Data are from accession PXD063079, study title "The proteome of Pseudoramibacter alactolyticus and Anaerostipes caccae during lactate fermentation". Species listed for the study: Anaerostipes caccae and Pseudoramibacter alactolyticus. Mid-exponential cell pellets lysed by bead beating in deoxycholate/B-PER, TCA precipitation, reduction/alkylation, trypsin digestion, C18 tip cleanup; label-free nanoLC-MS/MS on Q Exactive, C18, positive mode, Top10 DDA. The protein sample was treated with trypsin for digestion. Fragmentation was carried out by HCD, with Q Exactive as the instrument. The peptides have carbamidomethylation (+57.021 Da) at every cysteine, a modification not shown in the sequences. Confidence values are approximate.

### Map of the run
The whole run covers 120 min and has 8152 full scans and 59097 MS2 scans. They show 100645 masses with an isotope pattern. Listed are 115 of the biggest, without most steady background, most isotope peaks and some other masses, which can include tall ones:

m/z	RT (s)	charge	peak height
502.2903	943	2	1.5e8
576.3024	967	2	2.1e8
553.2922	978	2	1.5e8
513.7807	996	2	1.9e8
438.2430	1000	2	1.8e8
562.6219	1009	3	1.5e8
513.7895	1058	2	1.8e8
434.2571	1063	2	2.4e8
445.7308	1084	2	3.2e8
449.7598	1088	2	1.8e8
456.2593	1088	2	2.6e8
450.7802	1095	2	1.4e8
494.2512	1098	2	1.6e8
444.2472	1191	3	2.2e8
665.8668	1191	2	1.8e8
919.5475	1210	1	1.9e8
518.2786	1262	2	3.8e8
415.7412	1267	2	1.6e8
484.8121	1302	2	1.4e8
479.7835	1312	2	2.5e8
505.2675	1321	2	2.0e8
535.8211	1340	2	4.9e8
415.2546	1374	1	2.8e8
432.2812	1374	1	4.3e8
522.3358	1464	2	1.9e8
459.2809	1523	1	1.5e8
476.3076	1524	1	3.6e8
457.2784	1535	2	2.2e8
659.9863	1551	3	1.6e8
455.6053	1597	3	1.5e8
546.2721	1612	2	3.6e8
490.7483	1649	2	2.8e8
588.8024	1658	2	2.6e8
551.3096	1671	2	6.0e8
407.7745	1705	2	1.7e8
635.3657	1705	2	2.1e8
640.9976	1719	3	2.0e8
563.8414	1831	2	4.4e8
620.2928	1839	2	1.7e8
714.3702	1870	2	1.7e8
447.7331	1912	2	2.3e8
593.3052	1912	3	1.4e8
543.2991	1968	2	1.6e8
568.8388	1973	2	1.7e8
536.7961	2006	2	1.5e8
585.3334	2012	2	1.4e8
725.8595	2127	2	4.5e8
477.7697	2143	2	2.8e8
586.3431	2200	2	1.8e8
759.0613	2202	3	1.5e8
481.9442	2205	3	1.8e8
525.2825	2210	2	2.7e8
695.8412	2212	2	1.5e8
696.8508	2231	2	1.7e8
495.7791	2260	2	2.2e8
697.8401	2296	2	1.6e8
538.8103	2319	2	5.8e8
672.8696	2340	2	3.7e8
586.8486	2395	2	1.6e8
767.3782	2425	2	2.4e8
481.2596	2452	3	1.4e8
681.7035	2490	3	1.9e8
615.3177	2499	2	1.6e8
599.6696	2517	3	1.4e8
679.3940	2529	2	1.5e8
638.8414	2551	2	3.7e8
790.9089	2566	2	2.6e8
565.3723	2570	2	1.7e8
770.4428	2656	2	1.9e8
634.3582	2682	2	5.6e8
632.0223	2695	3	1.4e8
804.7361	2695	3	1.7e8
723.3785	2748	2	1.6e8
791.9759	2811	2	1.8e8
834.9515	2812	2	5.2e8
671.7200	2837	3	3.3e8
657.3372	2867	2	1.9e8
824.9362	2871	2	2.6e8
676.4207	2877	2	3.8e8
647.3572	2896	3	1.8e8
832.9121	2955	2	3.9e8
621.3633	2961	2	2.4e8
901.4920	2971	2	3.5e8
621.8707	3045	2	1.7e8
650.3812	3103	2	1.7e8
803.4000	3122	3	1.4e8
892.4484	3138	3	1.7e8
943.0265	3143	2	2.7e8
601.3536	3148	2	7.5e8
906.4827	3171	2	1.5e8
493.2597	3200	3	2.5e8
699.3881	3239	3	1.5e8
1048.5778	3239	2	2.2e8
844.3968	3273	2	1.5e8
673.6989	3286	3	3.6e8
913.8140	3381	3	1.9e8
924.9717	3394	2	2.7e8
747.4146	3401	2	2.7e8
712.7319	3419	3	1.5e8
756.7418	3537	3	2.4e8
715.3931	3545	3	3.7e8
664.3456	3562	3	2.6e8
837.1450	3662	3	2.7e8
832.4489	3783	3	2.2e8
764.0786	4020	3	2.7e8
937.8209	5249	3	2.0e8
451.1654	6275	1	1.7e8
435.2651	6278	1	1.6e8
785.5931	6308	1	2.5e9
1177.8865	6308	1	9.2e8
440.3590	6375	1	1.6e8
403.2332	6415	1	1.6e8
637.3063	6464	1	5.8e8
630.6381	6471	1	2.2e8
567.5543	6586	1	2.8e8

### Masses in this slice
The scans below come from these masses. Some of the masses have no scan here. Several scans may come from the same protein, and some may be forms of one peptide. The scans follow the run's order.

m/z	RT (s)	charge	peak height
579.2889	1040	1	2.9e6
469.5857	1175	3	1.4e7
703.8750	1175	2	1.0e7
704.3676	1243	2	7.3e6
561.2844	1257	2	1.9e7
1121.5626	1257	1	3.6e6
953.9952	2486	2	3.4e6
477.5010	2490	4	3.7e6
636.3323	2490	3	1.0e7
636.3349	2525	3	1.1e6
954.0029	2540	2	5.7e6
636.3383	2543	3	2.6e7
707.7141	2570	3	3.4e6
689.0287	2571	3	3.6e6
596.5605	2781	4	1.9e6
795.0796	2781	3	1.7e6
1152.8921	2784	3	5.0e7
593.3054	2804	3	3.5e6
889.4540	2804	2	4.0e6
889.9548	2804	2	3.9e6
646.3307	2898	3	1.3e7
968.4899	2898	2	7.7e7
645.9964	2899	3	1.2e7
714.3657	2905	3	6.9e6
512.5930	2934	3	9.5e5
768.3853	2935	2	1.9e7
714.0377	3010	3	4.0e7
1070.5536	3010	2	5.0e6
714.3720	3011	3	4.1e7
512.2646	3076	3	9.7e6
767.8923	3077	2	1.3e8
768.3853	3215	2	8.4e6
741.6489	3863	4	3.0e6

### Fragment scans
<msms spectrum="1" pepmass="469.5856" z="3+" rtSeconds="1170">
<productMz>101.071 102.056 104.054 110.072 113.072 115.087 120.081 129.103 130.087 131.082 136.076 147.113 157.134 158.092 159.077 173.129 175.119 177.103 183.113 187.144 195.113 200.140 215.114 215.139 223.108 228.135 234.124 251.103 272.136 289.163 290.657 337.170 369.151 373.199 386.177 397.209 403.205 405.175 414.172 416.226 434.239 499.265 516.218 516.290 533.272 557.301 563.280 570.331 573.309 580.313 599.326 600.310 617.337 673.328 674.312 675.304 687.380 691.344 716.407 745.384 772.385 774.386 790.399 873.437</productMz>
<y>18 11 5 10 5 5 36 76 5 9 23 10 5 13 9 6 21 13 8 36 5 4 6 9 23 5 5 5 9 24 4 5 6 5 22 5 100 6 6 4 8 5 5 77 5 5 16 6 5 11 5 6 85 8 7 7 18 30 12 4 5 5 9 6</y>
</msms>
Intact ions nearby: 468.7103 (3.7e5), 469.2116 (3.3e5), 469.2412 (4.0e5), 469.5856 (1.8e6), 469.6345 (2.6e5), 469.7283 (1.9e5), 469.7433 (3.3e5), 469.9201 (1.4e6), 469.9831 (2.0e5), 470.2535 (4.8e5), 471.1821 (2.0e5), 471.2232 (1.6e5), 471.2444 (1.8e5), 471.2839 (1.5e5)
Fragment matches:
- 101.071: Q immonium
- 102.056: E immonium
- 120.081: F immonium
- 131.082: a2
- 158.092: y1-NH3
- 159.077: b2
- 175.119: y1
- 187.144: int. TI-CO
- 200.140: int. QV-CO
- 215.114: y2-NH3
- 215.139: int. TI
- 228.135: int. QV
- 272.136: y3-NH3
- 289.163: y3
- 337.170: b6-H2O^2
- 386.177: y4-NH3
- 403.205: y4
- 405.175: int. FEQ
- 416.226: b4-H2O
- 434.239: b4
- 499.265: y5-NH3
- 516.290: y5
- 533.272: int. KFEQ
- 563.280: b5
- 599.326: y6-H2O
- 600.310: y6-NH3
- 617.337: y6
- 673.328: b6-H2O
- 674.312: b6-NH3
- 691.344: b6
- 716.407: y7
Ranking: {"GTKFEQVTINGGR": "high, 99%"}

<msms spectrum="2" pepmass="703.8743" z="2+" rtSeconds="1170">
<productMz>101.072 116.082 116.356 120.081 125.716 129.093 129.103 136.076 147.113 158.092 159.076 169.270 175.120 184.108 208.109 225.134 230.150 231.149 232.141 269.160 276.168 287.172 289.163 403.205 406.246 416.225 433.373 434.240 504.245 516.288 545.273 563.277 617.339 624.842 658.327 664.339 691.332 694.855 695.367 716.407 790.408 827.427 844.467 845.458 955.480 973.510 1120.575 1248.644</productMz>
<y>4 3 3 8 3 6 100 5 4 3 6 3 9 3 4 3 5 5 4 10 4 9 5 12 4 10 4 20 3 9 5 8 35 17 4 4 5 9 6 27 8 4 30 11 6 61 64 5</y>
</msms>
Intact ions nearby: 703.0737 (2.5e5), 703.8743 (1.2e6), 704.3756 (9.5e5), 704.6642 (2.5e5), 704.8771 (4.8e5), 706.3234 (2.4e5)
Same neutral mass as scan 1, in a different charge state and at about the same time. Recurring here: scan 1's b5, b6, y1, y3, y4, y5, y6 and y7.
Fragment matches:
- 101.072: Q immonium
- 120.081: F immonium
- 158.092: y1-NH3
- 159.076: b2
- 175.120: y1
- 230.150: int. TK
- 232.141: y2
- 269.160: b3-H2O
- 287.172: b3
- 289.163: y3
- 403.205: y4
- 406.246: a4
- 416.225: b4-H2O
- 434.240: b4
- 504.245: int. FEQV
- 516.288: y5
- 545.273: b5-H2O
- 563.277: b5
- 617.339: y6
- 624.842: y11^2
- 691.332: b6
- 695.367: parent-NH3^2
- 716.407: y7
- 790.408: b7
- 827.427: y8-NH3
- 844.467: y8
- 955.480: y9-H2O
- 973.510: y9
- 1120.575: y10
Ranking: {"GTKFEQVTINGGR": "high, 99%"}

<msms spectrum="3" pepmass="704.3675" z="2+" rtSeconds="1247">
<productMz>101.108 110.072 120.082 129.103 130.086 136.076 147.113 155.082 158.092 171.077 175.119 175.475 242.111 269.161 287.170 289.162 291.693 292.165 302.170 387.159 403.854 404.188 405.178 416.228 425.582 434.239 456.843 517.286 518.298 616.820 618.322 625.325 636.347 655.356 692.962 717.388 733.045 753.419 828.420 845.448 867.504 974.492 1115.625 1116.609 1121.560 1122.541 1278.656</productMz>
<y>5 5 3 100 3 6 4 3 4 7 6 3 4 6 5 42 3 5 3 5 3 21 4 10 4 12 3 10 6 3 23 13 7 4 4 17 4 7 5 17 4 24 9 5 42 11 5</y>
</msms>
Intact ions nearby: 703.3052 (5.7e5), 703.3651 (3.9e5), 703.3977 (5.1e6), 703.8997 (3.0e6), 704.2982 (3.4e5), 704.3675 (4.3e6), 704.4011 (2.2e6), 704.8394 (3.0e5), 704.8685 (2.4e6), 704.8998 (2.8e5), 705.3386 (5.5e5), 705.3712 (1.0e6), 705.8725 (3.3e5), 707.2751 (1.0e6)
Relative to scan 1, this peptide measures about 0.99 Da heavier. Shared peaks include that scan's b4, y1 and y3. Moved by the same mass: scan 1's y4 to 404.188, y6 to 618.322, y7 to 717.388.
Fragment matches:
- 101.108: K immonium
- 120.082: F immonium
- 158.092: y1-NH3
- 175.119: y1
- 269.161: b3-H2O
- 287.170: b3
- 289.162: y3
- 387.159: y4-NH3
- 404.188: y4
- 405.178: int. FEQ
- 416.228: b4-H2O
- 434.239: b4
- 616.820: y11-NH3^2
- 618.322: y6
- 625.325: y11^2
- 717.388: y7
- 828.420: y8-NH3
- 845.448: y8
- 974.492: y9
- 1121.560: y10
Ranking: {"GTKFEQVTIN(deam)GGR": "high, 99%"}

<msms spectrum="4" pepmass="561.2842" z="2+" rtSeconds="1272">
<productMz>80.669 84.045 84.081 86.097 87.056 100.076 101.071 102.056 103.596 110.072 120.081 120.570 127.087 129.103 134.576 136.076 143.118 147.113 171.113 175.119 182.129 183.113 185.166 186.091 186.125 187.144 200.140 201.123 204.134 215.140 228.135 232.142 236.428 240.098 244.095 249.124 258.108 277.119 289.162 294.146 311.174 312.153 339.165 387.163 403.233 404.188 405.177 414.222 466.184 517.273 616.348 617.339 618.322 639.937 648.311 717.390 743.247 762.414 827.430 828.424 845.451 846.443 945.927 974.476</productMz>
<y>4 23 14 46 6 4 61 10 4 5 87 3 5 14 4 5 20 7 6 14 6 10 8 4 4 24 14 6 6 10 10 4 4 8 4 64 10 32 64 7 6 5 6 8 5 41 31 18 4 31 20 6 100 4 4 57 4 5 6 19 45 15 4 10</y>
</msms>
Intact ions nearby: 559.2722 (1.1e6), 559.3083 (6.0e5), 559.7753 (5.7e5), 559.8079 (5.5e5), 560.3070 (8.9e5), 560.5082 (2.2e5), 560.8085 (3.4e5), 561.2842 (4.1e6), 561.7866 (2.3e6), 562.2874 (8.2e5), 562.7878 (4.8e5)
Relative to scan 3, this peptide measures about 286.17 Da lighter. The peaks in common include that scan's y1, y3, y4, y6, y7 and y8.
Fragment matches:
- 84.045: E-H2O immonium
- 86.097: L/I immonium
- 101.071: Q immonium
- 102.056: E immonium
- 120.081: F immonium
- 175.119: y1
- 183.113: int. VT-H2O
- 187.144: int. TI-CO
- 200.140: int. QV-CO
- 201.123: int. VT
- 215.140: int. TI
- 228.135: int. QV
- 232.142: y2
- 240.098: int. EQ-H2O
- 249.124: a2
- 258.108: int. EQ
- 277.119: b2
- 289.162: y3
- 387.163: b3-H2O
- 404.188: y4
- 405.177: b3
- 414.222: y8-H2O^2
- 517.273: y5
- 618.322: y6
- 717.390: y7
- 827.430: y8-H2O
- 828.424: y8-NH3
- 845.451: y8
Ranking: {"FEQVTIN(deam)GGR": "high, 99%"}

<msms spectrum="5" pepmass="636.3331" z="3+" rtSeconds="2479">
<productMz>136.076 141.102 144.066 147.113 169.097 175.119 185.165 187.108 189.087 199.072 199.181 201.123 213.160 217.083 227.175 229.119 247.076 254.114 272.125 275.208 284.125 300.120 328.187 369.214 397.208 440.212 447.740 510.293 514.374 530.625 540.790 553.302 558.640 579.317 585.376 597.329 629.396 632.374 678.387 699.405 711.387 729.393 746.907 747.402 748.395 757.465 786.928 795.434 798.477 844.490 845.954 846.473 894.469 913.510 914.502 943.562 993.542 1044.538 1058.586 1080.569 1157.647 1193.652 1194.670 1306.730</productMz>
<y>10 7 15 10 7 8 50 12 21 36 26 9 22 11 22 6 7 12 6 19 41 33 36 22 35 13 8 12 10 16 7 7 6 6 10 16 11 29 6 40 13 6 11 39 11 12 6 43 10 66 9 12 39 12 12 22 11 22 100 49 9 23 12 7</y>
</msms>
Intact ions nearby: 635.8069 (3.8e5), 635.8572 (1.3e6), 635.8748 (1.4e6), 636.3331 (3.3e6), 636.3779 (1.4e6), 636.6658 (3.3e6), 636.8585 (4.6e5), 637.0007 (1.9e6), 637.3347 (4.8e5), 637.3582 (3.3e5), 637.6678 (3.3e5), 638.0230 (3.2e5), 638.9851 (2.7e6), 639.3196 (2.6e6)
Fragment matches:
- 147.113: y1
- 187.108: y3-NH3^2
- 189.087: a2
- 199.072: b2-H2O
- 217.083: b2
- 275.208: y2
- 284.125: int. PAD
- 300.120: b3-H2O
- 397.208: int. PADI
- 447.740: y7^2
- 510.293: int. PADII
- 530.625: y14^3
- 540.790: y9^2
- 597.329: y10^2
- 632.374: y5
- 711.387: y12^2
- 729.393: y6-H2O
- 746.907: y13^2
- 747.402: y6
- 786.928: y14-NH3^2
- 795.434: y14^2
- 845.954: y15^2
- 894.469: y7
- 993.542: y8
- 1080.569: y9
- 1193.652: y10
- 1306.730: y11
Ranking: {"DTTPADIISVFN(deam)NKDKK": "fairly high, 95%"}

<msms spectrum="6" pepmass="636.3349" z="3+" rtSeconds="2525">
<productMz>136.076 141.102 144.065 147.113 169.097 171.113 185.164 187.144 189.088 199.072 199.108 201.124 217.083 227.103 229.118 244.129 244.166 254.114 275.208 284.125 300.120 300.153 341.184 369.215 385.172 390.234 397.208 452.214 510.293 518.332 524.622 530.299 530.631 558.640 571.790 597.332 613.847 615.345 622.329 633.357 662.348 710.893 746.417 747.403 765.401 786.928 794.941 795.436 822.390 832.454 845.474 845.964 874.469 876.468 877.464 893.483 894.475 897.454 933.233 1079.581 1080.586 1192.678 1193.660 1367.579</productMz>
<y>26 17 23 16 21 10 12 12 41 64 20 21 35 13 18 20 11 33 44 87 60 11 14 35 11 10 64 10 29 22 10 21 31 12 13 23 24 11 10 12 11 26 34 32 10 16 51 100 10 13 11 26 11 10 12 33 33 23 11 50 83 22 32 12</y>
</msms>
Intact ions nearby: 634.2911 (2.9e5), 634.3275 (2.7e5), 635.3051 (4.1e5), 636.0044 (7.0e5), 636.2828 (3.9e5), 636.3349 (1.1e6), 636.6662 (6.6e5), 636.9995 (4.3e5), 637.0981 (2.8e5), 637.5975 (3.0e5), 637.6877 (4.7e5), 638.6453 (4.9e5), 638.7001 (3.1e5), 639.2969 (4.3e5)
The same precursor as scan 5. A modification may sit on another residue here, which would move the fragments between the two sites. Shared peaks include that scan's y2, y6, y7, y9, y10, y10^2, y14^2 and y15^2.
Fragment matches:
- 141.102: int. PA-CO
- 147.113: y1
- 169.097: int. PA
- 171.113: int. TP-CO
- 189.088: a2
- 199.072: b2-H2O
- 199.108: int. TP
- 201.124: int. IS
- 217.083: b2
- 229.118: int. DI
- 244.129: int. N(deam)K
- 275.208: y2
- 284.125: int. PAD
- 300.120: b3-H2O
- 385.172: int. TPAD
- 390.234: y3
- 397.208: int. PADI
- 510.293: int. PADII
- 518.332: y4
- 597.332: y10^2
- 615.345: y5-H2O
- 633.357: y5
- 747.403: y6
- 786.928: y14-NH3^2
- 795.436: y14^2
- 845.964: y15^2
- 876.468: y7-H2O
- 877.464: y7-H2O isotope
- 894.475: y7
- 1080.586: y9
- 1193.660: y10
Ranking: {"DTTPADIISVFNN(deam)KDKK": "medium, 80%", "DTTPADIISVFNNKDKK via the M+1 peak": "very low, 10%", "DTTPADIISVFN(deam)NKDKK": "very low, 5%"}

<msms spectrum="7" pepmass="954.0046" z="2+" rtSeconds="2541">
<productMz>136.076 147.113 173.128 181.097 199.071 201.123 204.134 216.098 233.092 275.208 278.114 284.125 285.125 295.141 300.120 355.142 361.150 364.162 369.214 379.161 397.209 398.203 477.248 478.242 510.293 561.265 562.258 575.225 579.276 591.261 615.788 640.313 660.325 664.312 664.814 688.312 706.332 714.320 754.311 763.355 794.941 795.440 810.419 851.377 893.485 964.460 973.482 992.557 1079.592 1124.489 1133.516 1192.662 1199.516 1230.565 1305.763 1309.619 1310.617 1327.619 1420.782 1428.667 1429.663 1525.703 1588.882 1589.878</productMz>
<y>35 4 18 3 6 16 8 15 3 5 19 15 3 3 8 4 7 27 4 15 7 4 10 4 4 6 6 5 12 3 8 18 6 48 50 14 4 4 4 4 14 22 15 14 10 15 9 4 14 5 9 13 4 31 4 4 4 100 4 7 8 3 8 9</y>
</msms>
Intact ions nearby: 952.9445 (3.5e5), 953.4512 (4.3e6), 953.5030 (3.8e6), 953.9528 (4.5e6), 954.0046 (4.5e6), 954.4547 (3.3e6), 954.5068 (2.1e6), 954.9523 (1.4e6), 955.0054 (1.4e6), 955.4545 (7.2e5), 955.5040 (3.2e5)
Fragment matches:
- 147.113: y1
- 199.071: b2-H2O
- 275.208: y2
- 300.120: b3-H2O
- 714.320: b7
- 794.941: y14^2
- 795.440: y14^2 isotope
- 893.485: y7
- 992.557: y8
- 1079.592: y9
- 1192.662: y10
- 1305.763: y11
- 1420.782: y12
- 1588.882: y14
- 1589.878: y14 isotope
Ranking: {"DTTPADIISVFNNKDKK via the M+1 peak": "fairly high, 90%"}

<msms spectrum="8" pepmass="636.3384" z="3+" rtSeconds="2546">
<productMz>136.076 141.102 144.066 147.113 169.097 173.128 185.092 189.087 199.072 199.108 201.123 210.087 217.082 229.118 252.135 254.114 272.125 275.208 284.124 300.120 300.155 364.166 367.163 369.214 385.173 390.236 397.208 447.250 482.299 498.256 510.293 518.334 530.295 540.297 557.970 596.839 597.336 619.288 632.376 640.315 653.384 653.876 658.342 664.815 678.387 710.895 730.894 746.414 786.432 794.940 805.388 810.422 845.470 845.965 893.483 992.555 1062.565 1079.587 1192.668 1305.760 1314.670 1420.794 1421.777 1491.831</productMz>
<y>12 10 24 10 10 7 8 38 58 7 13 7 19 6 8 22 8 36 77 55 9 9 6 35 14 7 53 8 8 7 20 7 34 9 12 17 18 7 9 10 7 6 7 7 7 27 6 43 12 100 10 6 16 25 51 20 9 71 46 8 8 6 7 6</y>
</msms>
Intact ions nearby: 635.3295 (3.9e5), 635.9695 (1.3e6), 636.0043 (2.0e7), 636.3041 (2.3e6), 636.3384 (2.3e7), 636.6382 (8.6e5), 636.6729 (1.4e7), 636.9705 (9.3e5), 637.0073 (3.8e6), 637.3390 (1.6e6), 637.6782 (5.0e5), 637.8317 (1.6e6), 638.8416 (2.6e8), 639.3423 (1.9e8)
Fragment matches:
- 141.102: int. PA-CO
- 147.113: y1
- 169.097: int. PA
- 173.128: int. IS-CO
- 189.087: a2
- 199.072: b2-H2O
- 199.108: int. TP
- 201.123: int. IS
- 217.082: b2
- 229.118: int. DI
- 275.208: y2
- 284.124: int. PAD
- 300.120: b3-H2O
- 300.155: int. TTP
- 385.173: int. TPAD
- 390.236: y3
- 397.208: int. PADI
- 447.250: y7^2
- 510.293: int. PADII
- 518.334: y4
- 530.295: y14^3
- 540.297: y9^2
- 596.839: y10^2
- 597.336: y10^2 isotope
- 632.376: y5
- 653.384: y11^2
- 710.895: y12^2
- 746.414: y6
- 786.432: y14-NH3^2
- 794.940: y14^2
- 845.470: y15^2
- 845.965: y15^2 isotope
- 893.483: y7
- 992.555: y8
- 1062.565: y9-NH3
- 1079.587: y9
- 1192.668: y10
- 1305.760: y11
- 1420.794: y12
- 1491.831: y13
Ranking: {"DTTPADIISVFNNKDKK via the M+1 peak": "high, 99%"}

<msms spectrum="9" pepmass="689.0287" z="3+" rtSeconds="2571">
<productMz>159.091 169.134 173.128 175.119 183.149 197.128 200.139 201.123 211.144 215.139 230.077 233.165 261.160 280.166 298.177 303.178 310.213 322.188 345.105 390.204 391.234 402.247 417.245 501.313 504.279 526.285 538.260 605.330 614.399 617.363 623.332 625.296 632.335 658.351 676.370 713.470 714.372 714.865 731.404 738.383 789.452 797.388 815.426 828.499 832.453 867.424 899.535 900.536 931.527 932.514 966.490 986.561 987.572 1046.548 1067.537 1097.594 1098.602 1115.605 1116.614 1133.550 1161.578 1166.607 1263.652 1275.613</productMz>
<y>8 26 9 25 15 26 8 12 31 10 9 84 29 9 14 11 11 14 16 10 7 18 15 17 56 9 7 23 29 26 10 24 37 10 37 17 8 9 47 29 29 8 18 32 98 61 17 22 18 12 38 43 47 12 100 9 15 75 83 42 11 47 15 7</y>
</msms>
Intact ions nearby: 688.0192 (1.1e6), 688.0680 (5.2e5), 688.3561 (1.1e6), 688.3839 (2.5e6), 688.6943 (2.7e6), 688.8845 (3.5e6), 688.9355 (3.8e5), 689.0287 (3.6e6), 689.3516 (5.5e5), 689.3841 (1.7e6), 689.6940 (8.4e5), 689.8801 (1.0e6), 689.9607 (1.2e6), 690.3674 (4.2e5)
Fragment matches:
- 175.119: y1
- 345.105: int. NDD
- 417.245: y3
- 504.279: y4
- 605.330: b5
- 617.363: y5
- 658.351: b6-H2O
- 676.370: b6
- 714.372: y6-NH3
- 731.404: y6
- 789.452: b7
- 815.426: y7-NH3
- 832.453: y7
- 931.527: y8
- 1046.548: y9
- 1133.550: b10
- 1161.578: y10
- 1275.613: y11
Ranking: {"KEFTVAINDDVTNLSLER via the M+1 peak": "high, 99%"}

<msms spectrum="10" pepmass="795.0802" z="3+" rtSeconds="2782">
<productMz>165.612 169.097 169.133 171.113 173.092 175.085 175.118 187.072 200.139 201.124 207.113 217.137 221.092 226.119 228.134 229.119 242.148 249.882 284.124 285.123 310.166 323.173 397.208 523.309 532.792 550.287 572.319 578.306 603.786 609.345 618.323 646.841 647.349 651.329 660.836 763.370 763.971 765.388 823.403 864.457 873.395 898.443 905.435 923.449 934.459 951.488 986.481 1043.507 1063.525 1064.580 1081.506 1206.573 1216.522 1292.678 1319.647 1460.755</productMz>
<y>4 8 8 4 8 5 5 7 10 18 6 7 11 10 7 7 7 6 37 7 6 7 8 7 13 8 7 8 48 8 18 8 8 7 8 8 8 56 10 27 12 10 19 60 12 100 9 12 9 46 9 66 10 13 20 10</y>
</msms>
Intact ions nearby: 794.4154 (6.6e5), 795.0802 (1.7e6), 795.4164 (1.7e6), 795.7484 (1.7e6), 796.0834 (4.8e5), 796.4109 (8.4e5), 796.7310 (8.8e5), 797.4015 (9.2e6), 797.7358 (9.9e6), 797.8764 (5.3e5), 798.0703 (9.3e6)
Fragment matches:
- 169.097: int. PA
- 171.113: int. GL
- 187.072: int. AD
- 201.124: int. IS
- 221.092: b2
- 228.134: int. GLG
- 229.119: int. DI
- 284.124: int. PAD
- 397.208: int. PADI
- 532.792: y9^2
- 603.786: b12^2
- 618.323: y5
- 646.841: y11^2
- 651.329: b13-H2O^2
- 765.388: y6
- 864.457: y7
- 905.435: b9-H2O
- 923.449: b9
- 934.459: y8-NH3
- 951.488: y8
- 1064.580: y9
- 1206.573: b12
- 1292.678: y11
- 1319.647: b13
- 1460.755: y13
Ranking: {"YGLGSKDTTPADIISVFNNKDK": "fairly high, 90%"}

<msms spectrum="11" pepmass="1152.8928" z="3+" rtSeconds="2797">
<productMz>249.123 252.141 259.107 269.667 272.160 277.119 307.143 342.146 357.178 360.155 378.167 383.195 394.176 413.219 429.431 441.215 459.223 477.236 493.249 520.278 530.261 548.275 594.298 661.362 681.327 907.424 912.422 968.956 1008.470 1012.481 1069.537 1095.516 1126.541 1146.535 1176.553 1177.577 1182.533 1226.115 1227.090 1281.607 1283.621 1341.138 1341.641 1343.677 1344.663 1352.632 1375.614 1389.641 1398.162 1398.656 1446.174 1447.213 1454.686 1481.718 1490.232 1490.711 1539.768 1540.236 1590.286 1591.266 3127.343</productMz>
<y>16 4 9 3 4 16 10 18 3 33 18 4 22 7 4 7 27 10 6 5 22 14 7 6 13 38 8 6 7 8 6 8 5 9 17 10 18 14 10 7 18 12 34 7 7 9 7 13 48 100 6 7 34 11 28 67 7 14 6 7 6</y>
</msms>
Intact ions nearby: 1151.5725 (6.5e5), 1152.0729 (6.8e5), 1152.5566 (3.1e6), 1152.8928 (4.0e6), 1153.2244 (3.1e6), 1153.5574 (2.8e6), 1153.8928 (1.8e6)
Fragment matches:
- 249.123: a2
- 259.107: b2-H2O
- 272.160: int. TVA
- 277.119: b2
- 307.143: y2
- 357.178: int. GEAV
- 360.155: b3-H2O
- 378.167: b3
- 394.176: y3
- 459.223: b4-H2O
- 477.236: b4
- 493.249: y4
- 520.278: a5
- 530.261: b5-H2O
- 548.275: b5
- 594.298: y5
- 661.362: b6
- 681.327: y6
- 907.424: y8
- 912.422: y17^2
- 968.956: y18^2
- 1008.470: y9
- 1012.481: y19^2
- 1095.516: y10
- 1146.535: parent-H2O^3
- 1176.553: y22^2
- 1182.533: y11
- 1226.115: y23^2
- 1281.607: y12
- 1283.621: y24^2
- 1341.138: y25^2
- 1341.641: y25^2 isotope
- 1352.632: y13
- 1389.641: y26-NH3^2
- 1398.162: y26^2
- 1398.656: y26^2 isotope
- 1446.174: y27-NH3^2
- 1454.686: y27^2
- 1481.718: y28-NH3^2
- 1490.232: y28^2
- 1539.768: y29^2
- 1590.286: y30^2
Ranking: {"EFTVAINDDVTNLSLERGEAVSSTPESTVSCK via the M+1 peak": "high, 98%"}

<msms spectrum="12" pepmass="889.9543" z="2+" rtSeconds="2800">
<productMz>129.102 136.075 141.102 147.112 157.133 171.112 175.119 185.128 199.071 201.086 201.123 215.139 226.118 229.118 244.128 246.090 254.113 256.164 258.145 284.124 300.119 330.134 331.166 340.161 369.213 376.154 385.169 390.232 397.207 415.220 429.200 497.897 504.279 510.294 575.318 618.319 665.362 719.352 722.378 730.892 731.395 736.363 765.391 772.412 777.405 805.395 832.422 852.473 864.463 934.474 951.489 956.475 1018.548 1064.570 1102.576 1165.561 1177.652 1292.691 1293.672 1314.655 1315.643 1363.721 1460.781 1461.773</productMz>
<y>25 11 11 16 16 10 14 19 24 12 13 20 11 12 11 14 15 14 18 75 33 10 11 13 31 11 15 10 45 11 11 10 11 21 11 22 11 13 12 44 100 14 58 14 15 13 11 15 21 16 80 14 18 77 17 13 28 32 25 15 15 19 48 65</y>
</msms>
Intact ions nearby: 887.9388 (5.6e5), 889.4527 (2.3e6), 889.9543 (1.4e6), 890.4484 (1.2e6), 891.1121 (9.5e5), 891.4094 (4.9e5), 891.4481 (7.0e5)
Fragment matches:
- 129.102: y1-H2O
- 147.112: y1
- 199.071: b2-H2O
- 244.128: y2-H2O
- 284.124: int. PAD
- 300.119: b3-H2O
- 385.169: int. TPAD
- 390.232: y3
- 397.207: int. PADI
- 504.279: y4
- 510.294: int. PADII
- 618.319: y5
- 722.378: y13-NH3^2
- 730.892: y13^2
- 731.395: y13^2 isotope
- 765.391: y6
- 772.412: y14-H2O^2
- 864.463: y7
- 934.474: y8-NH3
- 951.489: y8
- 1064.570: y9
- 1177.652: y10
- 1292.691: y11
- 1363.721: y12
- 1460.781: y13
- 1461.773: y13 isotope
Ranking: {"DTTPADIISVFNNKDK via the M+1 peak": "high, 99%"}

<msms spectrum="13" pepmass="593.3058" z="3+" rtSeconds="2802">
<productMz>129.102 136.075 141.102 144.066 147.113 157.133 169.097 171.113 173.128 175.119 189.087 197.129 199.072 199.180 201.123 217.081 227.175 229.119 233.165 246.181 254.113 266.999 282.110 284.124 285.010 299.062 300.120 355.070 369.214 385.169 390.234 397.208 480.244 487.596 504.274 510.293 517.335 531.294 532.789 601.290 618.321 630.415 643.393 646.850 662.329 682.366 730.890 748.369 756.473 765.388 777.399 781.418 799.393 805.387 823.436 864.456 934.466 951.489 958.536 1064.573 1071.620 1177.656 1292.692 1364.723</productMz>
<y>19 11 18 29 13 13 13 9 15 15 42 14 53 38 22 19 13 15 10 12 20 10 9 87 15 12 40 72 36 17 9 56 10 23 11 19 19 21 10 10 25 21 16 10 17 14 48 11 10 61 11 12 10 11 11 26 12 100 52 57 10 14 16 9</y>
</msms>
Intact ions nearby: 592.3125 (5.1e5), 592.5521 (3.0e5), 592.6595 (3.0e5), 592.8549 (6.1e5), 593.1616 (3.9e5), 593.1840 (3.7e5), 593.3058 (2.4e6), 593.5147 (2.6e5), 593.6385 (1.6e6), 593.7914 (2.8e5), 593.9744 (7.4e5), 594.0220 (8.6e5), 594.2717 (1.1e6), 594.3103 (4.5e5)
Compared with scan 10, the neutral mass is about 605.32 Da lighter. Shared peaks include that scan's y5, y6, y7, y8, y9, y9^2, y11 and y11^2.
Fragment matches:
- 129.102: y1-H2O
- 141.102: int. PA-CO
- 147.113: y1
- 169.097: int. PA
- 173.128: int. IS-CO
- 189.087: a2
- 199.072: b2-H2O
- 199.180: int. II-CO
- 201.123: int. IS
- 217.081: b2
- 227.175: int. II
- 229.119: int. DI
- 284.124: int. PAD
- 300.120: b3-H2O
- 385.169: int. TPAD
- 390.234: y3
- 397.208: int. PADI
- 487.596: y13^3
- 504.274: y4
- 510.293: int. PADII
- 532.789: y9^2
- 601.290: y5-NH3
- 618.321: y5
- 646.850: y11^2
- 682.366: y12^2
- 730.890: y13^2
- 748.369: y6-NH3
- 765.388: y6
- 781.418: y14^2
- 864.456: y7
- 934.466: y8-NH3
- 951.489: y8
- 1064.573: y9
- 1177.656: y10
- 1292.692: y11
Ranking: {"DTTPADIISVFNNKDK": "high, 99%"}

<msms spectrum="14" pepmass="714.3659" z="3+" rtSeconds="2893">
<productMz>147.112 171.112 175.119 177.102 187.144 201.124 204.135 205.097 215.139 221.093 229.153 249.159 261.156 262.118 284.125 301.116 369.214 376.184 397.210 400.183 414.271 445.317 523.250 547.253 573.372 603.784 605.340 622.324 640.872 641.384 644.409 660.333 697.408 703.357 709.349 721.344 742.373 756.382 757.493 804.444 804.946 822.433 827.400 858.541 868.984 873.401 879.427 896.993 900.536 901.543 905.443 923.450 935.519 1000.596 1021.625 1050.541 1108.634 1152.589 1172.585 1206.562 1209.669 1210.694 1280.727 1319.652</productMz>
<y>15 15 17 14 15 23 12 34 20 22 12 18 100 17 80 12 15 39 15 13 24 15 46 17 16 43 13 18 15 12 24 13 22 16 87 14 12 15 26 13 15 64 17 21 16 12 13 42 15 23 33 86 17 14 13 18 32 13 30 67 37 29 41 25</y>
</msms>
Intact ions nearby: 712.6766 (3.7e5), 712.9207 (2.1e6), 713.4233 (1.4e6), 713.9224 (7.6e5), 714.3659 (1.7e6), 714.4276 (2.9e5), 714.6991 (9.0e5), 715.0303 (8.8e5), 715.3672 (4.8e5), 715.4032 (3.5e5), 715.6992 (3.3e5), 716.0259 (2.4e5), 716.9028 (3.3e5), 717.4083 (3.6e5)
Against scan 10, the neutral mass is about 242.14 Da lighter. Recurring here: scan 10's b2, b9, b12, b12^2 and b13. Moved by the same mass: that scan's y5 to 376.184 (y3 here), y6 to 523.250 (y4 here), y7 to 622.324 (y5 here), y8 to 709.349 (y6 here), y9 to 822.433 (y7 here).
Fragment matches:
- 147.112: y1
- 171.112: int. GL
- 201.124: int. IS
- 221.093: b2
- 261.156: y2
- 284.125: int. PAD
- 376.184: y3
- 397.210: int. PADI
- 523.250: y4
- 603.784: b12^2
- 622.324: y5
- 660.333: b13^2
- 709.349: y6
- 721.344: b7
- 822.433: y7
- 905.443: b9-H2O
- 923.450: b9
- 935.519: y8
- 1050.541: y9
- 1206.562: b12
- 1319.652: b13
Ranking: {"YGLGSKDTTPADIISVFN(deam)NK": "fairly high, 90%", "YGLGSKDTTPADIISVFNN(deam)K": "very low, 5%"}

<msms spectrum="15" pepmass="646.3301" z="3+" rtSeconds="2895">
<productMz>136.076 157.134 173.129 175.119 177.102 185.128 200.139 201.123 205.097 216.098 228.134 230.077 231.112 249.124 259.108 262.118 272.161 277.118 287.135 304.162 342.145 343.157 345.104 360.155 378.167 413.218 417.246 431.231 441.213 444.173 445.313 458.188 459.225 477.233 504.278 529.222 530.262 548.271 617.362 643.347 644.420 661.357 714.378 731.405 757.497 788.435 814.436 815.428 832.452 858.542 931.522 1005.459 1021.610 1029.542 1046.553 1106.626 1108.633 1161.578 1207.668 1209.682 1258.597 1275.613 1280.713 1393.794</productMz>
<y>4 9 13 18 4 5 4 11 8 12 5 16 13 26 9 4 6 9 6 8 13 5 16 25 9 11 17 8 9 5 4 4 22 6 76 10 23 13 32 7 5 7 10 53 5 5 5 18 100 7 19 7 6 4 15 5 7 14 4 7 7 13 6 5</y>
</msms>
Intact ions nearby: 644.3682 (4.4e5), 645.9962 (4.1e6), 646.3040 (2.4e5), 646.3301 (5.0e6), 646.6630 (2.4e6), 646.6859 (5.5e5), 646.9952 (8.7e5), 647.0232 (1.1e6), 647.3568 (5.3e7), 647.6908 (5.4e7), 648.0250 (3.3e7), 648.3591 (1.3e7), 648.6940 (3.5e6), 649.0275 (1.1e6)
Fragment matches:
- 157.134: int. AI-CO
- 173.129: int. TV-CO
- 175.119: y1
- 185.128: int. AI
- 200.139: int. IN-CO
- 201.123: int. TV
- 216.098: int. TN
- 228.134: int. IN
- 230.077: int. ND
- 249.124: a2
- 259.108: b2-H2O
- 272.161: int. TVA
- 277.118: b2
- 287.135: y2-NH3
- 304.162: y2
- 345.104: int. NDD
- 360.155: b3-H2O
- 378.167: b3
- 417.246: y3
- 444.173: int. NDDV
- 458.188: int. INDD
- 459.225: b4-H2O
- 477.233: b4
- 504.278: y4
- 530.262: b5-H2O
- 548.271: b5
- 617.362: y5
- 643.347: b6-H2O
- 661.357: b6
- 714.378: y6-NH3
- 731.405: y6
- 814.436: y7-H2O
- 815.428: y7-NH3
- 832.452: y7
- 931.522: y8
- 1005.459: b9
- 1046.553: y9
- 1161.578: y10
- 1258.597: y11-NH3
- 1275.613: y11
Ranking: {"EFTVAINDDVTNLSLER via the M+1 peak": "high, 99%"}

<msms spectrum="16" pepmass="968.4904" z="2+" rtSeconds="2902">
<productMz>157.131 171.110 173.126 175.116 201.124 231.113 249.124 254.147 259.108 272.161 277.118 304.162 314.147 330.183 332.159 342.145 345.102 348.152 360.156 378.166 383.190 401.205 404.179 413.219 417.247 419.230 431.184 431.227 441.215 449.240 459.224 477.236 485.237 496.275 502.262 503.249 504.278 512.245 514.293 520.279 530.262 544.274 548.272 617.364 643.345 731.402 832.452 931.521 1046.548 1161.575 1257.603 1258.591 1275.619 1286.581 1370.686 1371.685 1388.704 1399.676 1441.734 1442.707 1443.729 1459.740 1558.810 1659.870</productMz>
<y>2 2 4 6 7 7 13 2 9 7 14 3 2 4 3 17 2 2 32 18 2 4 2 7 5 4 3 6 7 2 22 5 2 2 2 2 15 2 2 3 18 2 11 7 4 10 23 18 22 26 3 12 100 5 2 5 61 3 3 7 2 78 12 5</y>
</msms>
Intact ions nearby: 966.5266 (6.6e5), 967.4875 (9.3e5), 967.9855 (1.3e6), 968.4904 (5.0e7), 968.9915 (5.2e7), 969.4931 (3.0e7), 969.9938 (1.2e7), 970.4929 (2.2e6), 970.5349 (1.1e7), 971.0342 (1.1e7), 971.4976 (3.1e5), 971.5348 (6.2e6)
Fragment matches:
- 201.124: int. TV
- 249.124: a2
- 259.108: b2-H2O
- 272.161: int. TVA
- 277.118: b2
- 304.162: y2
- 345.102: int. NDD
- 360.156: b3-H2O
- 378.166: b3
- 417.247: y3
- 419.230: int. FTVA
- 449.240: a4
- 459.224: b4-H2O
- 477.236: b4
- 504.278: y4
- 520.279: a5
- 530.262: b5-H2O
- 548.272: b5
- 617.364: y5
- 643.345: b6-H2O
- 731.402: y6
- 832.452: y7
- 931.521: y8
- 1046.548: y9
- 1161.575: y10
- 1257.603: y11-H2O
- 1258.591: y11-NH3
- 1275.619: y11
- 1370.686: y12-H2O
- 1371.685: y12-NH3
- 1388.704: y12
- 1441.734: y13-H2O
- 1442.707: y13-NH3
- 1459.740: y13
- 1558.810: y14
- 1659.870: y15
Ranking: {"EFTVAINDDVTNLSLER": "high, 99%"}

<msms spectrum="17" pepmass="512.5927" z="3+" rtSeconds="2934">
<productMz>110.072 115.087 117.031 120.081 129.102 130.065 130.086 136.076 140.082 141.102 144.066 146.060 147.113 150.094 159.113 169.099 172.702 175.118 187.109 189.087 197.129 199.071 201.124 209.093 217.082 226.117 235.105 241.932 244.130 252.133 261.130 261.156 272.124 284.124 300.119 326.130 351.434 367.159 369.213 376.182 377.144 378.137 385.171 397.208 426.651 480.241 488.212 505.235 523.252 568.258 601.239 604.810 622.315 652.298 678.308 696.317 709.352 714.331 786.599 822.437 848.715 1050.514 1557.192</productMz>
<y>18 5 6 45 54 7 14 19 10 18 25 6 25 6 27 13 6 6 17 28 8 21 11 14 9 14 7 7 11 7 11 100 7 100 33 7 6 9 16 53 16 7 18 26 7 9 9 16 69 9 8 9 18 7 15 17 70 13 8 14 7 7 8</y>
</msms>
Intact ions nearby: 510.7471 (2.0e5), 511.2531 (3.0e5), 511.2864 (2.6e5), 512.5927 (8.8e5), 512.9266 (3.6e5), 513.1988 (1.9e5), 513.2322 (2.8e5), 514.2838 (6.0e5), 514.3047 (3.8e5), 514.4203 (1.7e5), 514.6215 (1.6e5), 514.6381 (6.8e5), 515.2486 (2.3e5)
Compared with scan 5, the neutral mass is about 371.22 Da lighter. Recurring here: scan 5's b2 and y1. Moved by the same mass: scan 5's y5 to 261.156 (y2 here), y6 to 376.182 (y3 here), y7 to 523.252 (y4 here), y8 to 622.315 (y5 here), y9 to 709.352 (y6 here).
Fragment matches:
- 120.081: F immonium
- 129.102: y1-H2O
- 130.086: y1-NH3
- 141.102: int. PA-CO
- 147.113: y1
- 159.113: int. SV-CO
- 169.099: int. PA
- 187.109: int. SV
- 189.087: a2
- 199.071: b2-H2O
- 201.124: int. IS
- 217.082: b2
- 244.130: y2-NH3
- 261.156: y2
- 284.124: int. PAD
- 300.119: b3-H2O
- 376.182: y3
- 377.144: int. FN(deam)N
- 385.171: int. TPAD
- 397.208: int. PADI
- 523.252: y4
- 622.315: y5
- 696.317: b7-H2O
- 709.352: y6
- 714.331: b7
- 822.437: y7
Ranking: {"DTTPADIISVFN(deam)NK": "high, 98%"}

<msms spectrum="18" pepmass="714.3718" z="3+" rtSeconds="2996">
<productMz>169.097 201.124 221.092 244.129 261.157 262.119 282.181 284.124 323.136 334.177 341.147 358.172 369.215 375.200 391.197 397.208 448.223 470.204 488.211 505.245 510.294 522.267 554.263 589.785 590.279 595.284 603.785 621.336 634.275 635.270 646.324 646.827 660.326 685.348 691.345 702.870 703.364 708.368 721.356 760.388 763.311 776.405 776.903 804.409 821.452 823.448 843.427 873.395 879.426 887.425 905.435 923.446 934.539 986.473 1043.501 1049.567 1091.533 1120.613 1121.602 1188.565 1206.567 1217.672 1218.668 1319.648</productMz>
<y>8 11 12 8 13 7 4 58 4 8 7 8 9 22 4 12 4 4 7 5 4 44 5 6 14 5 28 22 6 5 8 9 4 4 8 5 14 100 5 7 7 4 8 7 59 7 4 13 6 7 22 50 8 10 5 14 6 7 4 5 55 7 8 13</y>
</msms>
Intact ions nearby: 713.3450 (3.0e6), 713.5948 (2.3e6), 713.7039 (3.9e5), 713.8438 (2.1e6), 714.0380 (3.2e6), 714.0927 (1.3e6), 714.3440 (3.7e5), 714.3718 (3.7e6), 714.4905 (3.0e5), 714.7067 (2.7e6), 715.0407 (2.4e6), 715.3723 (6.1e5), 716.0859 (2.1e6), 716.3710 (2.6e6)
Fragment matches:
- 169.097: int. PA
- 201.124: int. IS
- 221.092: b2
- 244.129: y2-NH3
- 261.157: y2
- 262.119: int. FN
- 284.124: int. PAD
- 334.177: b3
- 358.172: y3-NH3
- 375.200: y3
- 391.197: b4
- 397.208: int. PADI
- 448.223: int. SVFN
- 505.245: y4-NH3
- 510.294: int. PADII
- 522.267: y4
- 603.785: b12^2
- 621.336: y5
- 660.326: b13^2
- 691.345: y6-NH3
- 708.368: y6
- 721.356: b7
- 760.388: b15^2
- 821.452: y7
- 905.435: b9-H2O
- 923.446: b9
- 934.539: y8
- 1049.567: y9
- 1091.533: b11
- 1120.613: y10
- 1188.565: b12-H2O
- 1206.567: b12
- 1319.648: b13
Ranking: {"YGLGSKDTTPADIISVFNNK via the M+1 peak": "high, 99%"}

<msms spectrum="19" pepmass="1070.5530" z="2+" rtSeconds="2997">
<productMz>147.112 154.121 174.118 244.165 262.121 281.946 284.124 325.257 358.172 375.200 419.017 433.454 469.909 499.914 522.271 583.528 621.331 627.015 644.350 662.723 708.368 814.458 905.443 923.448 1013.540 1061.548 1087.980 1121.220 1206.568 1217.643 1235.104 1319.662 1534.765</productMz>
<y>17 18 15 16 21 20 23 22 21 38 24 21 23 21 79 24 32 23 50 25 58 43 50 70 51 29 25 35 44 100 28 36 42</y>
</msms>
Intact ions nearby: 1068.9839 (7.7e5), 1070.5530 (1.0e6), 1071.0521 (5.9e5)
Compared with scan 14, the neutral mass is about 0.98 Da lighter. Recurring here: scan 14's b9, b12, b13 and y1. Shifted by that mass: that scan's y3 to 375.200, y4 to 522.271, y5 to 621.331, y6 to 708.368.
Fragment matches:
- 147.112: y1
- 262.121: int. FN
- 284.124: int. PAD
- 358.172: y3-NH3
- 375.200: y3
- 522.271: y4
- 621.331: y5
- 708.368: y6
- 905.443: b9-H2O
- 923.448: b9
- 1061.548: parent-H2O^2
- 1206.568: b12
- 1217.643: y11
- 1319.662: b13
- 1534.765: y14
Ranking: {"YGLGSKDTTPADIISVFNNK": "fairly high, 90%"}

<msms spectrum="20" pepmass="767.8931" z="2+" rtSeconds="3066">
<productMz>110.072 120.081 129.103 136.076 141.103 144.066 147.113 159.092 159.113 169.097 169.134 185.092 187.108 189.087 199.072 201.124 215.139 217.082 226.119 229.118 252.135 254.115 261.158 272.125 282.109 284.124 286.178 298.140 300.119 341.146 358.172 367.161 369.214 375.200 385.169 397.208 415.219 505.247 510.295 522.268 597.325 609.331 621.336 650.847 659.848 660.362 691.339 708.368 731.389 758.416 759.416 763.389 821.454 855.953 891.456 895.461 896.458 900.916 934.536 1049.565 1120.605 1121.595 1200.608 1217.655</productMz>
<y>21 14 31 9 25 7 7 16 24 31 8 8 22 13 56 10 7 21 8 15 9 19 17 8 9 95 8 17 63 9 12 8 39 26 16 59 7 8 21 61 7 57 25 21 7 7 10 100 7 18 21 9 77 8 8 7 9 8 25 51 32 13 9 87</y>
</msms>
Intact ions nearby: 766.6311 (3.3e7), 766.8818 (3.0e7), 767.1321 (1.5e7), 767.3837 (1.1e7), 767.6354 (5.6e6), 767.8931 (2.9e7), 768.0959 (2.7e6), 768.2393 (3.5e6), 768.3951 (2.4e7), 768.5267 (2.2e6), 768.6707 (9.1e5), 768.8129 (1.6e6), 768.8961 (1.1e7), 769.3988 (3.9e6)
Against scan 17, this peptide measures about 0.98 Da lighter. Shared peaks include scan 17's b2, y1 and y2. Moved by the same mass: scan 17's y3 to 375.200, y4 to 522.268, y5 to 621.336, y6 to 708.368, y7 to 821.454.
Fragment matches:
- 120.081: F immonium
- 129.103: y1-H2O
- 141.103: int. PA-CO
- 147.113: y1
- 159.113: int. SV-CO
- 169.097: int. PA
- 187.108: int. SV
- 189.087: a2
- 199.072: b2-H2O
- 201.124: int. IS
- 217.082: b2
- 229.118: int. DI
- 261.158: y2
- 284.124: int. PAD
- 300.119: b3-H2O
- 358.172: y3-NH3
- 375.200: y3
- 397.208: int. PADI
- 510.295: int. PADII
- 522.268: y4
- 597.325: int. PADIIS
- 609.331: y11^2
- 621.336: y5
- 650.847: y12-H2O^2
- 659.848: y12^2
- 691.339: y6-NH3
- 708.368: y6
- 821.454: y7
- 934.536: y8
- 1049.565: y9
- 1120.605: y10
- 1217.655: y11
Ranking: {"DTTPADIISVFNNK": "high, 99%"}

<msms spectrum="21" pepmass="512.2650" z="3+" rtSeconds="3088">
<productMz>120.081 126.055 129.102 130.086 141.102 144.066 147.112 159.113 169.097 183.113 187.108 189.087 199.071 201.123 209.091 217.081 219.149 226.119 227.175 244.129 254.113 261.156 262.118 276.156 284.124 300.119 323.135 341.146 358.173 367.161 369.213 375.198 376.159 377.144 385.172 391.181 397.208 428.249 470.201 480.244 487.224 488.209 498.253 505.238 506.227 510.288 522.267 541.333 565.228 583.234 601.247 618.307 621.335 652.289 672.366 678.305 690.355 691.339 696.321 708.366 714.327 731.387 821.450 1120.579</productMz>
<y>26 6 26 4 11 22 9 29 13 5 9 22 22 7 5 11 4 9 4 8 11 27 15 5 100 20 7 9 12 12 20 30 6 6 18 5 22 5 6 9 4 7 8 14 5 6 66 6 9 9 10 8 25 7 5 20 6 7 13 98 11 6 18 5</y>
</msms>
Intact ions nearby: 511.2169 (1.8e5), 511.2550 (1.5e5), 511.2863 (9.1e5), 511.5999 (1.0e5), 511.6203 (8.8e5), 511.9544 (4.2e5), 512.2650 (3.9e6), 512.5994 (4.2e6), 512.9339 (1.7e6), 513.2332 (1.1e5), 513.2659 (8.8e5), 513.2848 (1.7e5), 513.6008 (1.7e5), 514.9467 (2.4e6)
The same neutral mass as scan 20, at another charge and at about the same time. The peaks in common include scan 20's b2, y1, y2, y3, y4, y5, y6 and y7.
Fragment matches:
- 120.081: F immonium
- 129.102: y1-H2O
- 130.086: y1-NH3
- 141.102: int. PA-CO
- 147.112: y1
- 159.113: int. SV-CO
- 169.097: int. PA
- 183.113: int. IS-H2O
- 187.108: int. SV
- 189.087: a2
- 199.071: b2-H2O
- 201.123: int. IS
- 217.081: b2
- 227.175: int. II
- 244.129: y2-NH3
- 261.156: y2
- 262.118: int. FN
- 284.124: int. PAD
- 300.119: b3-H2O
- 358.173: y3-NH3
- 375.198: y3
- 376.159: int. FNN
- 385.172: int. TPAD
- 397.208: int. PADI
- 505.238: y4-NH3
- 510.288: int. PADII
- 522.267: y4
- 583.234: b6-H2O
- 601.247: b6
- 621.335: y5
- 690.355: y6-H2O
- 691.339: y6-NH3
- 696.321: b7-H2O
- 708.366: y6
- 714.327: b7
- 821.450: y7
Ranking: {"DTTPADIISVFNNK": "high, 99%"}

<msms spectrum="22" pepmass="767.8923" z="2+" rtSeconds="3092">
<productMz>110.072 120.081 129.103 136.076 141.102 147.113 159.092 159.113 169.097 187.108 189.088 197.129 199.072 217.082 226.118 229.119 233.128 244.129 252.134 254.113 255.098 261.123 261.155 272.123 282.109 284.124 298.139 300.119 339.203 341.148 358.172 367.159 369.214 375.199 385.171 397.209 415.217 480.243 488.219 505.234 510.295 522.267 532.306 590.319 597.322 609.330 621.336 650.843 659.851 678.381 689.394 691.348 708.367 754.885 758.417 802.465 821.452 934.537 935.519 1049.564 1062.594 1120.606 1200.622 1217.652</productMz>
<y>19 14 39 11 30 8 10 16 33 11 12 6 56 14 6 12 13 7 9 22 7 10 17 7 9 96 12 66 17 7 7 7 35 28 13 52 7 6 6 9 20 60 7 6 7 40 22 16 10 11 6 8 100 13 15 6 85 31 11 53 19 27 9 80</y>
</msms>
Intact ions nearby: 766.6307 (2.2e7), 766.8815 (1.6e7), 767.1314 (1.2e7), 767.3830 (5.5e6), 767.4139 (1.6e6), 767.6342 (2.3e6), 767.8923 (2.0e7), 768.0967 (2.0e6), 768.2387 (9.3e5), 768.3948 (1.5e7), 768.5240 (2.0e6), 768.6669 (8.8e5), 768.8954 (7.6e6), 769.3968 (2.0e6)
The same precursor as scan 20 and at about the same time. Recurring here: scan 20's y6, y7, y8, y9, y10, y11, y11^2 and y12^2.
Fragment matches:
- 120.081: F immonium
- 129.103: y1-H2O
- 141.102: int. PA-CO
- 147.113: y1
- 159.113: int. SV-CO
- 169.097: int. PA
- 187.108: int. SV
- 189.088: a2
- 199.072: b2-H2O
- 217.082: b2
- 229.119: int. DI
- 244.129: y2-NH3
- 261.155: y2
- 284.124: int. PAD
- 300.119: b3-H2O
- 358.172: y3-NH3
- 375.199: y3
- 385.171: int. TPAD
- 397.209: int. PADI
- 510.295: int. PADII
- 522.267: y4
- 597.322: int. PADIIS
- 609.330: y11^2
- 621.336: y5
- 650.843: y12-H2O^2
- 659.851: y12^2
- 691.348: y6-NH3
- 708.367: y6
- 821.452: y7
- 934.537: y8
- 1049.564: y9
- 1120.606: y10
- 1200.622: y11-NH3
- 1217.652: y11
Ranking: {"DTTPADIISVFNNK": "high, 99%"}

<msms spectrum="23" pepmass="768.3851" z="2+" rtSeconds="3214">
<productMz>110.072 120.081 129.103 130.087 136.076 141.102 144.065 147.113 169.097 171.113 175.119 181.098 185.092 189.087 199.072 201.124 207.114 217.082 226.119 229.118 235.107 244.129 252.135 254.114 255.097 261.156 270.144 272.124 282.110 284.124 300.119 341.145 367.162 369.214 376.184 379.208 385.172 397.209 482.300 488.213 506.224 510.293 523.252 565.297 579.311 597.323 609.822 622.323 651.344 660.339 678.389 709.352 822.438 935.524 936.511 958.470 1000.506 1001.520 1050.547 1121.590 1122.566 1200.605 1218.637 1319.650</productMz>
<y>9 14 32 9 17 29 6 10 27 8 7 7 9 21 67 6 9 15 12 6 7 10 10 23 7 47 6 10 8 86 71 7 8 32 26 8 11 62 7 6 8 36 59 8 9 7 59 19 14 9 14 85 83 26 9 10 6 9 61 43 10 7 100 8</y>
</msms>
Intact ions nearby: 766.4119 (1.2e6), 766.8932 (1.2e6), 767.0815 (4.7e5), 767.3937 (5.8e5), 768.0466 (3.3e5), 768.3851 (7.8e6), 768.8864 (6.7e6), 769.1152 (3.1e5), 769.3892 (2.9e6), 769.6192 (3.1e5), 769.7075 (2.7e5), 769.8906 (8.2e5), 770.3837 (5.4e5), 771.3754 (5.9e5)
Same neutral mass as scan 17, in a different charge state, but 5 min later. Shared peaks include scan 17's b2, y1, y2, y3, y4, y5, y6 and y7.
Fragment matches:
- 120.081: F immonium
- 129.103: y1-H2O
- 130.087: y1-NH3
- 141.102: int. PA-CO
- 147.113: y1
- 169.097: int. PA
- 189.087: a2
- 199.072: b2-H2O
- 201.124: int. IS
- 217.082: b2
- 229.118: int. DI
- 244.129: y2-NH3
- 252.135: int. TPA-H2O
- 261.156: y2
- 270.144: int. TPA
- 284.124: int. PAD
- 300.119: b3-H2O
- 376.184: y3
- 385.172: int. TPAD
- 397.209: int. PADI
- 506.224: y4-NH3
- 510.293: int. PADII
- 523.252: y4
- 597.323: int. PADIIS
- 609.822: y11^2
- 622.323: y5
- 651.344: y12-H2O^2
- 660.339: y12^2
- 709.352: y6
- 822.438: y7
- 935.524: y8
- 1050.547: y9
- 1121.590: y10
- 1218.637: y11
Ranking: {"DTTPADIISVFN(deam)NK": "fairly high, 95%"}

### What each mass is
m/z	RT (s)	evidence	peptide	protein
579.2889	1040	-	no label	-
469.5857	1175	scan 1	GTKFEQVTINGGR	nifJ
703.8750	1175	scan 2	GTKFEQVTINGGR	nifJ
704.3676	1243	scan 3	GTKFEQVTIN(deam)GGR	nifJ
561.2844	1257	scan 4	FEQVTIN(deam)GGR	nifJ
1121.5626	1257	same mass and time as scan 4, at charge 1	FEQVTIN(deam)GGR	nifJ
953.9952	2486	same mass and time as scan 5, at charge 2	DTTPADIISVFN(deam)NKDKK	nifJ
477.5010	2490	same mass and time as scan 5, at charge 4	DTTPADIISVFN(deam)NKDKK	nifJ
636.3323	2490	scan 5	DTTPADIISVFN(deam)NKDKK	nifJ
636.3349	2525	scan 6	DTTPADIISVFNN(deam)KDKK (modification uncertain)	nifJ
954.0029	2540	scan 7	DTTPADIISVFNNKDKK via the M+1 peak	nifJ
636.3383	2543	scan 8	DTTPADIISVFNNKDKK via the M+1 peak	nifJ
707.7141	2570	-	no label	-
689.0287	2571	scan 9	KEFTVAINDDVTNLSLER via the M+1 peak	nifJ
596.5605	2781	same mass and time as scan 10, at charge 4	YGLGSKDTTPADIISVFNNKDK	nifJ
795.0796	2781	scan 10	YGLGSKDTTPADIISVFNNKDK	nifJ
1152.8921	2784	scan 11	EFTVAINDDVTNLSLERGEAVSSTPESTVSCK via the M+1 peak	nifJ
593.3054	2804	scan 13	DTTPADIISVFNNKDK	nifJ
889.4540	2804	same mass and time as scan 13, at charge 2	DTTPADIISVFNNKDK	nifJ
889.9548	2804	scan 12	DTTPADIISVFNNKDK via the M+1 peak	nifJ
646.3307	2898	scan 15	EFTVAINDDVTNLSLER via the M+1 peak	nifJ
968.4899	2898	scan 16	EFTVAINDDVTNLSLER	nifJ
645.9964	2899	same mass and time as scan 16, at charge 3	EFTVAINDDVTNLSLER	nifJ
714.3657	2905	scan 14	YGLGSKDTTPADIISVFN(deam)NK (site uncertain)	nifJ
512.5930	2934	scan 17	DTTPADIISVFN(deam)NK	nifJ
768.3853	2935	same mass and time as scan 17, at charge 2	DTTPADIISVFN(deam)NK	nifJ
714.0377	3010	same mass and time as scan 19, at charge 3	YGLGSKDTTPADIISVFNNK	nifJ
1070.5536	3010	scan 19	YGLGSKDTTPADIISVFNNK	nifJ
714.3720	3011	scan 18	YGLGSKDTTPADIISVFNNK via the M+1 peak	nifJ
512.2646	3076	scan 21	DTTPADIISVFNNK	nifJ
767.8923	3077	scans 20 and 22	DTTPADIISVFNNK	nifJ
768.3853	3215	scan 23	DTTPADIISVFN(deam)NK	nifJ
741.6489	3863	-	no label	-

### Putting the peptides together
- Scans 1, 2, 3, 4, 5, 6, 7, 8, 9, 10, 11, 12, 13, 14, 15, 16, 17, 18, 19, 20, 21, 22 and 23: 10 peptides of Pyruvate:ferredoxin oxidoreductase (nifJ, B0MBA7, Anaerostipes caccae). These scans cover residues 350-417 of its 1174 residues.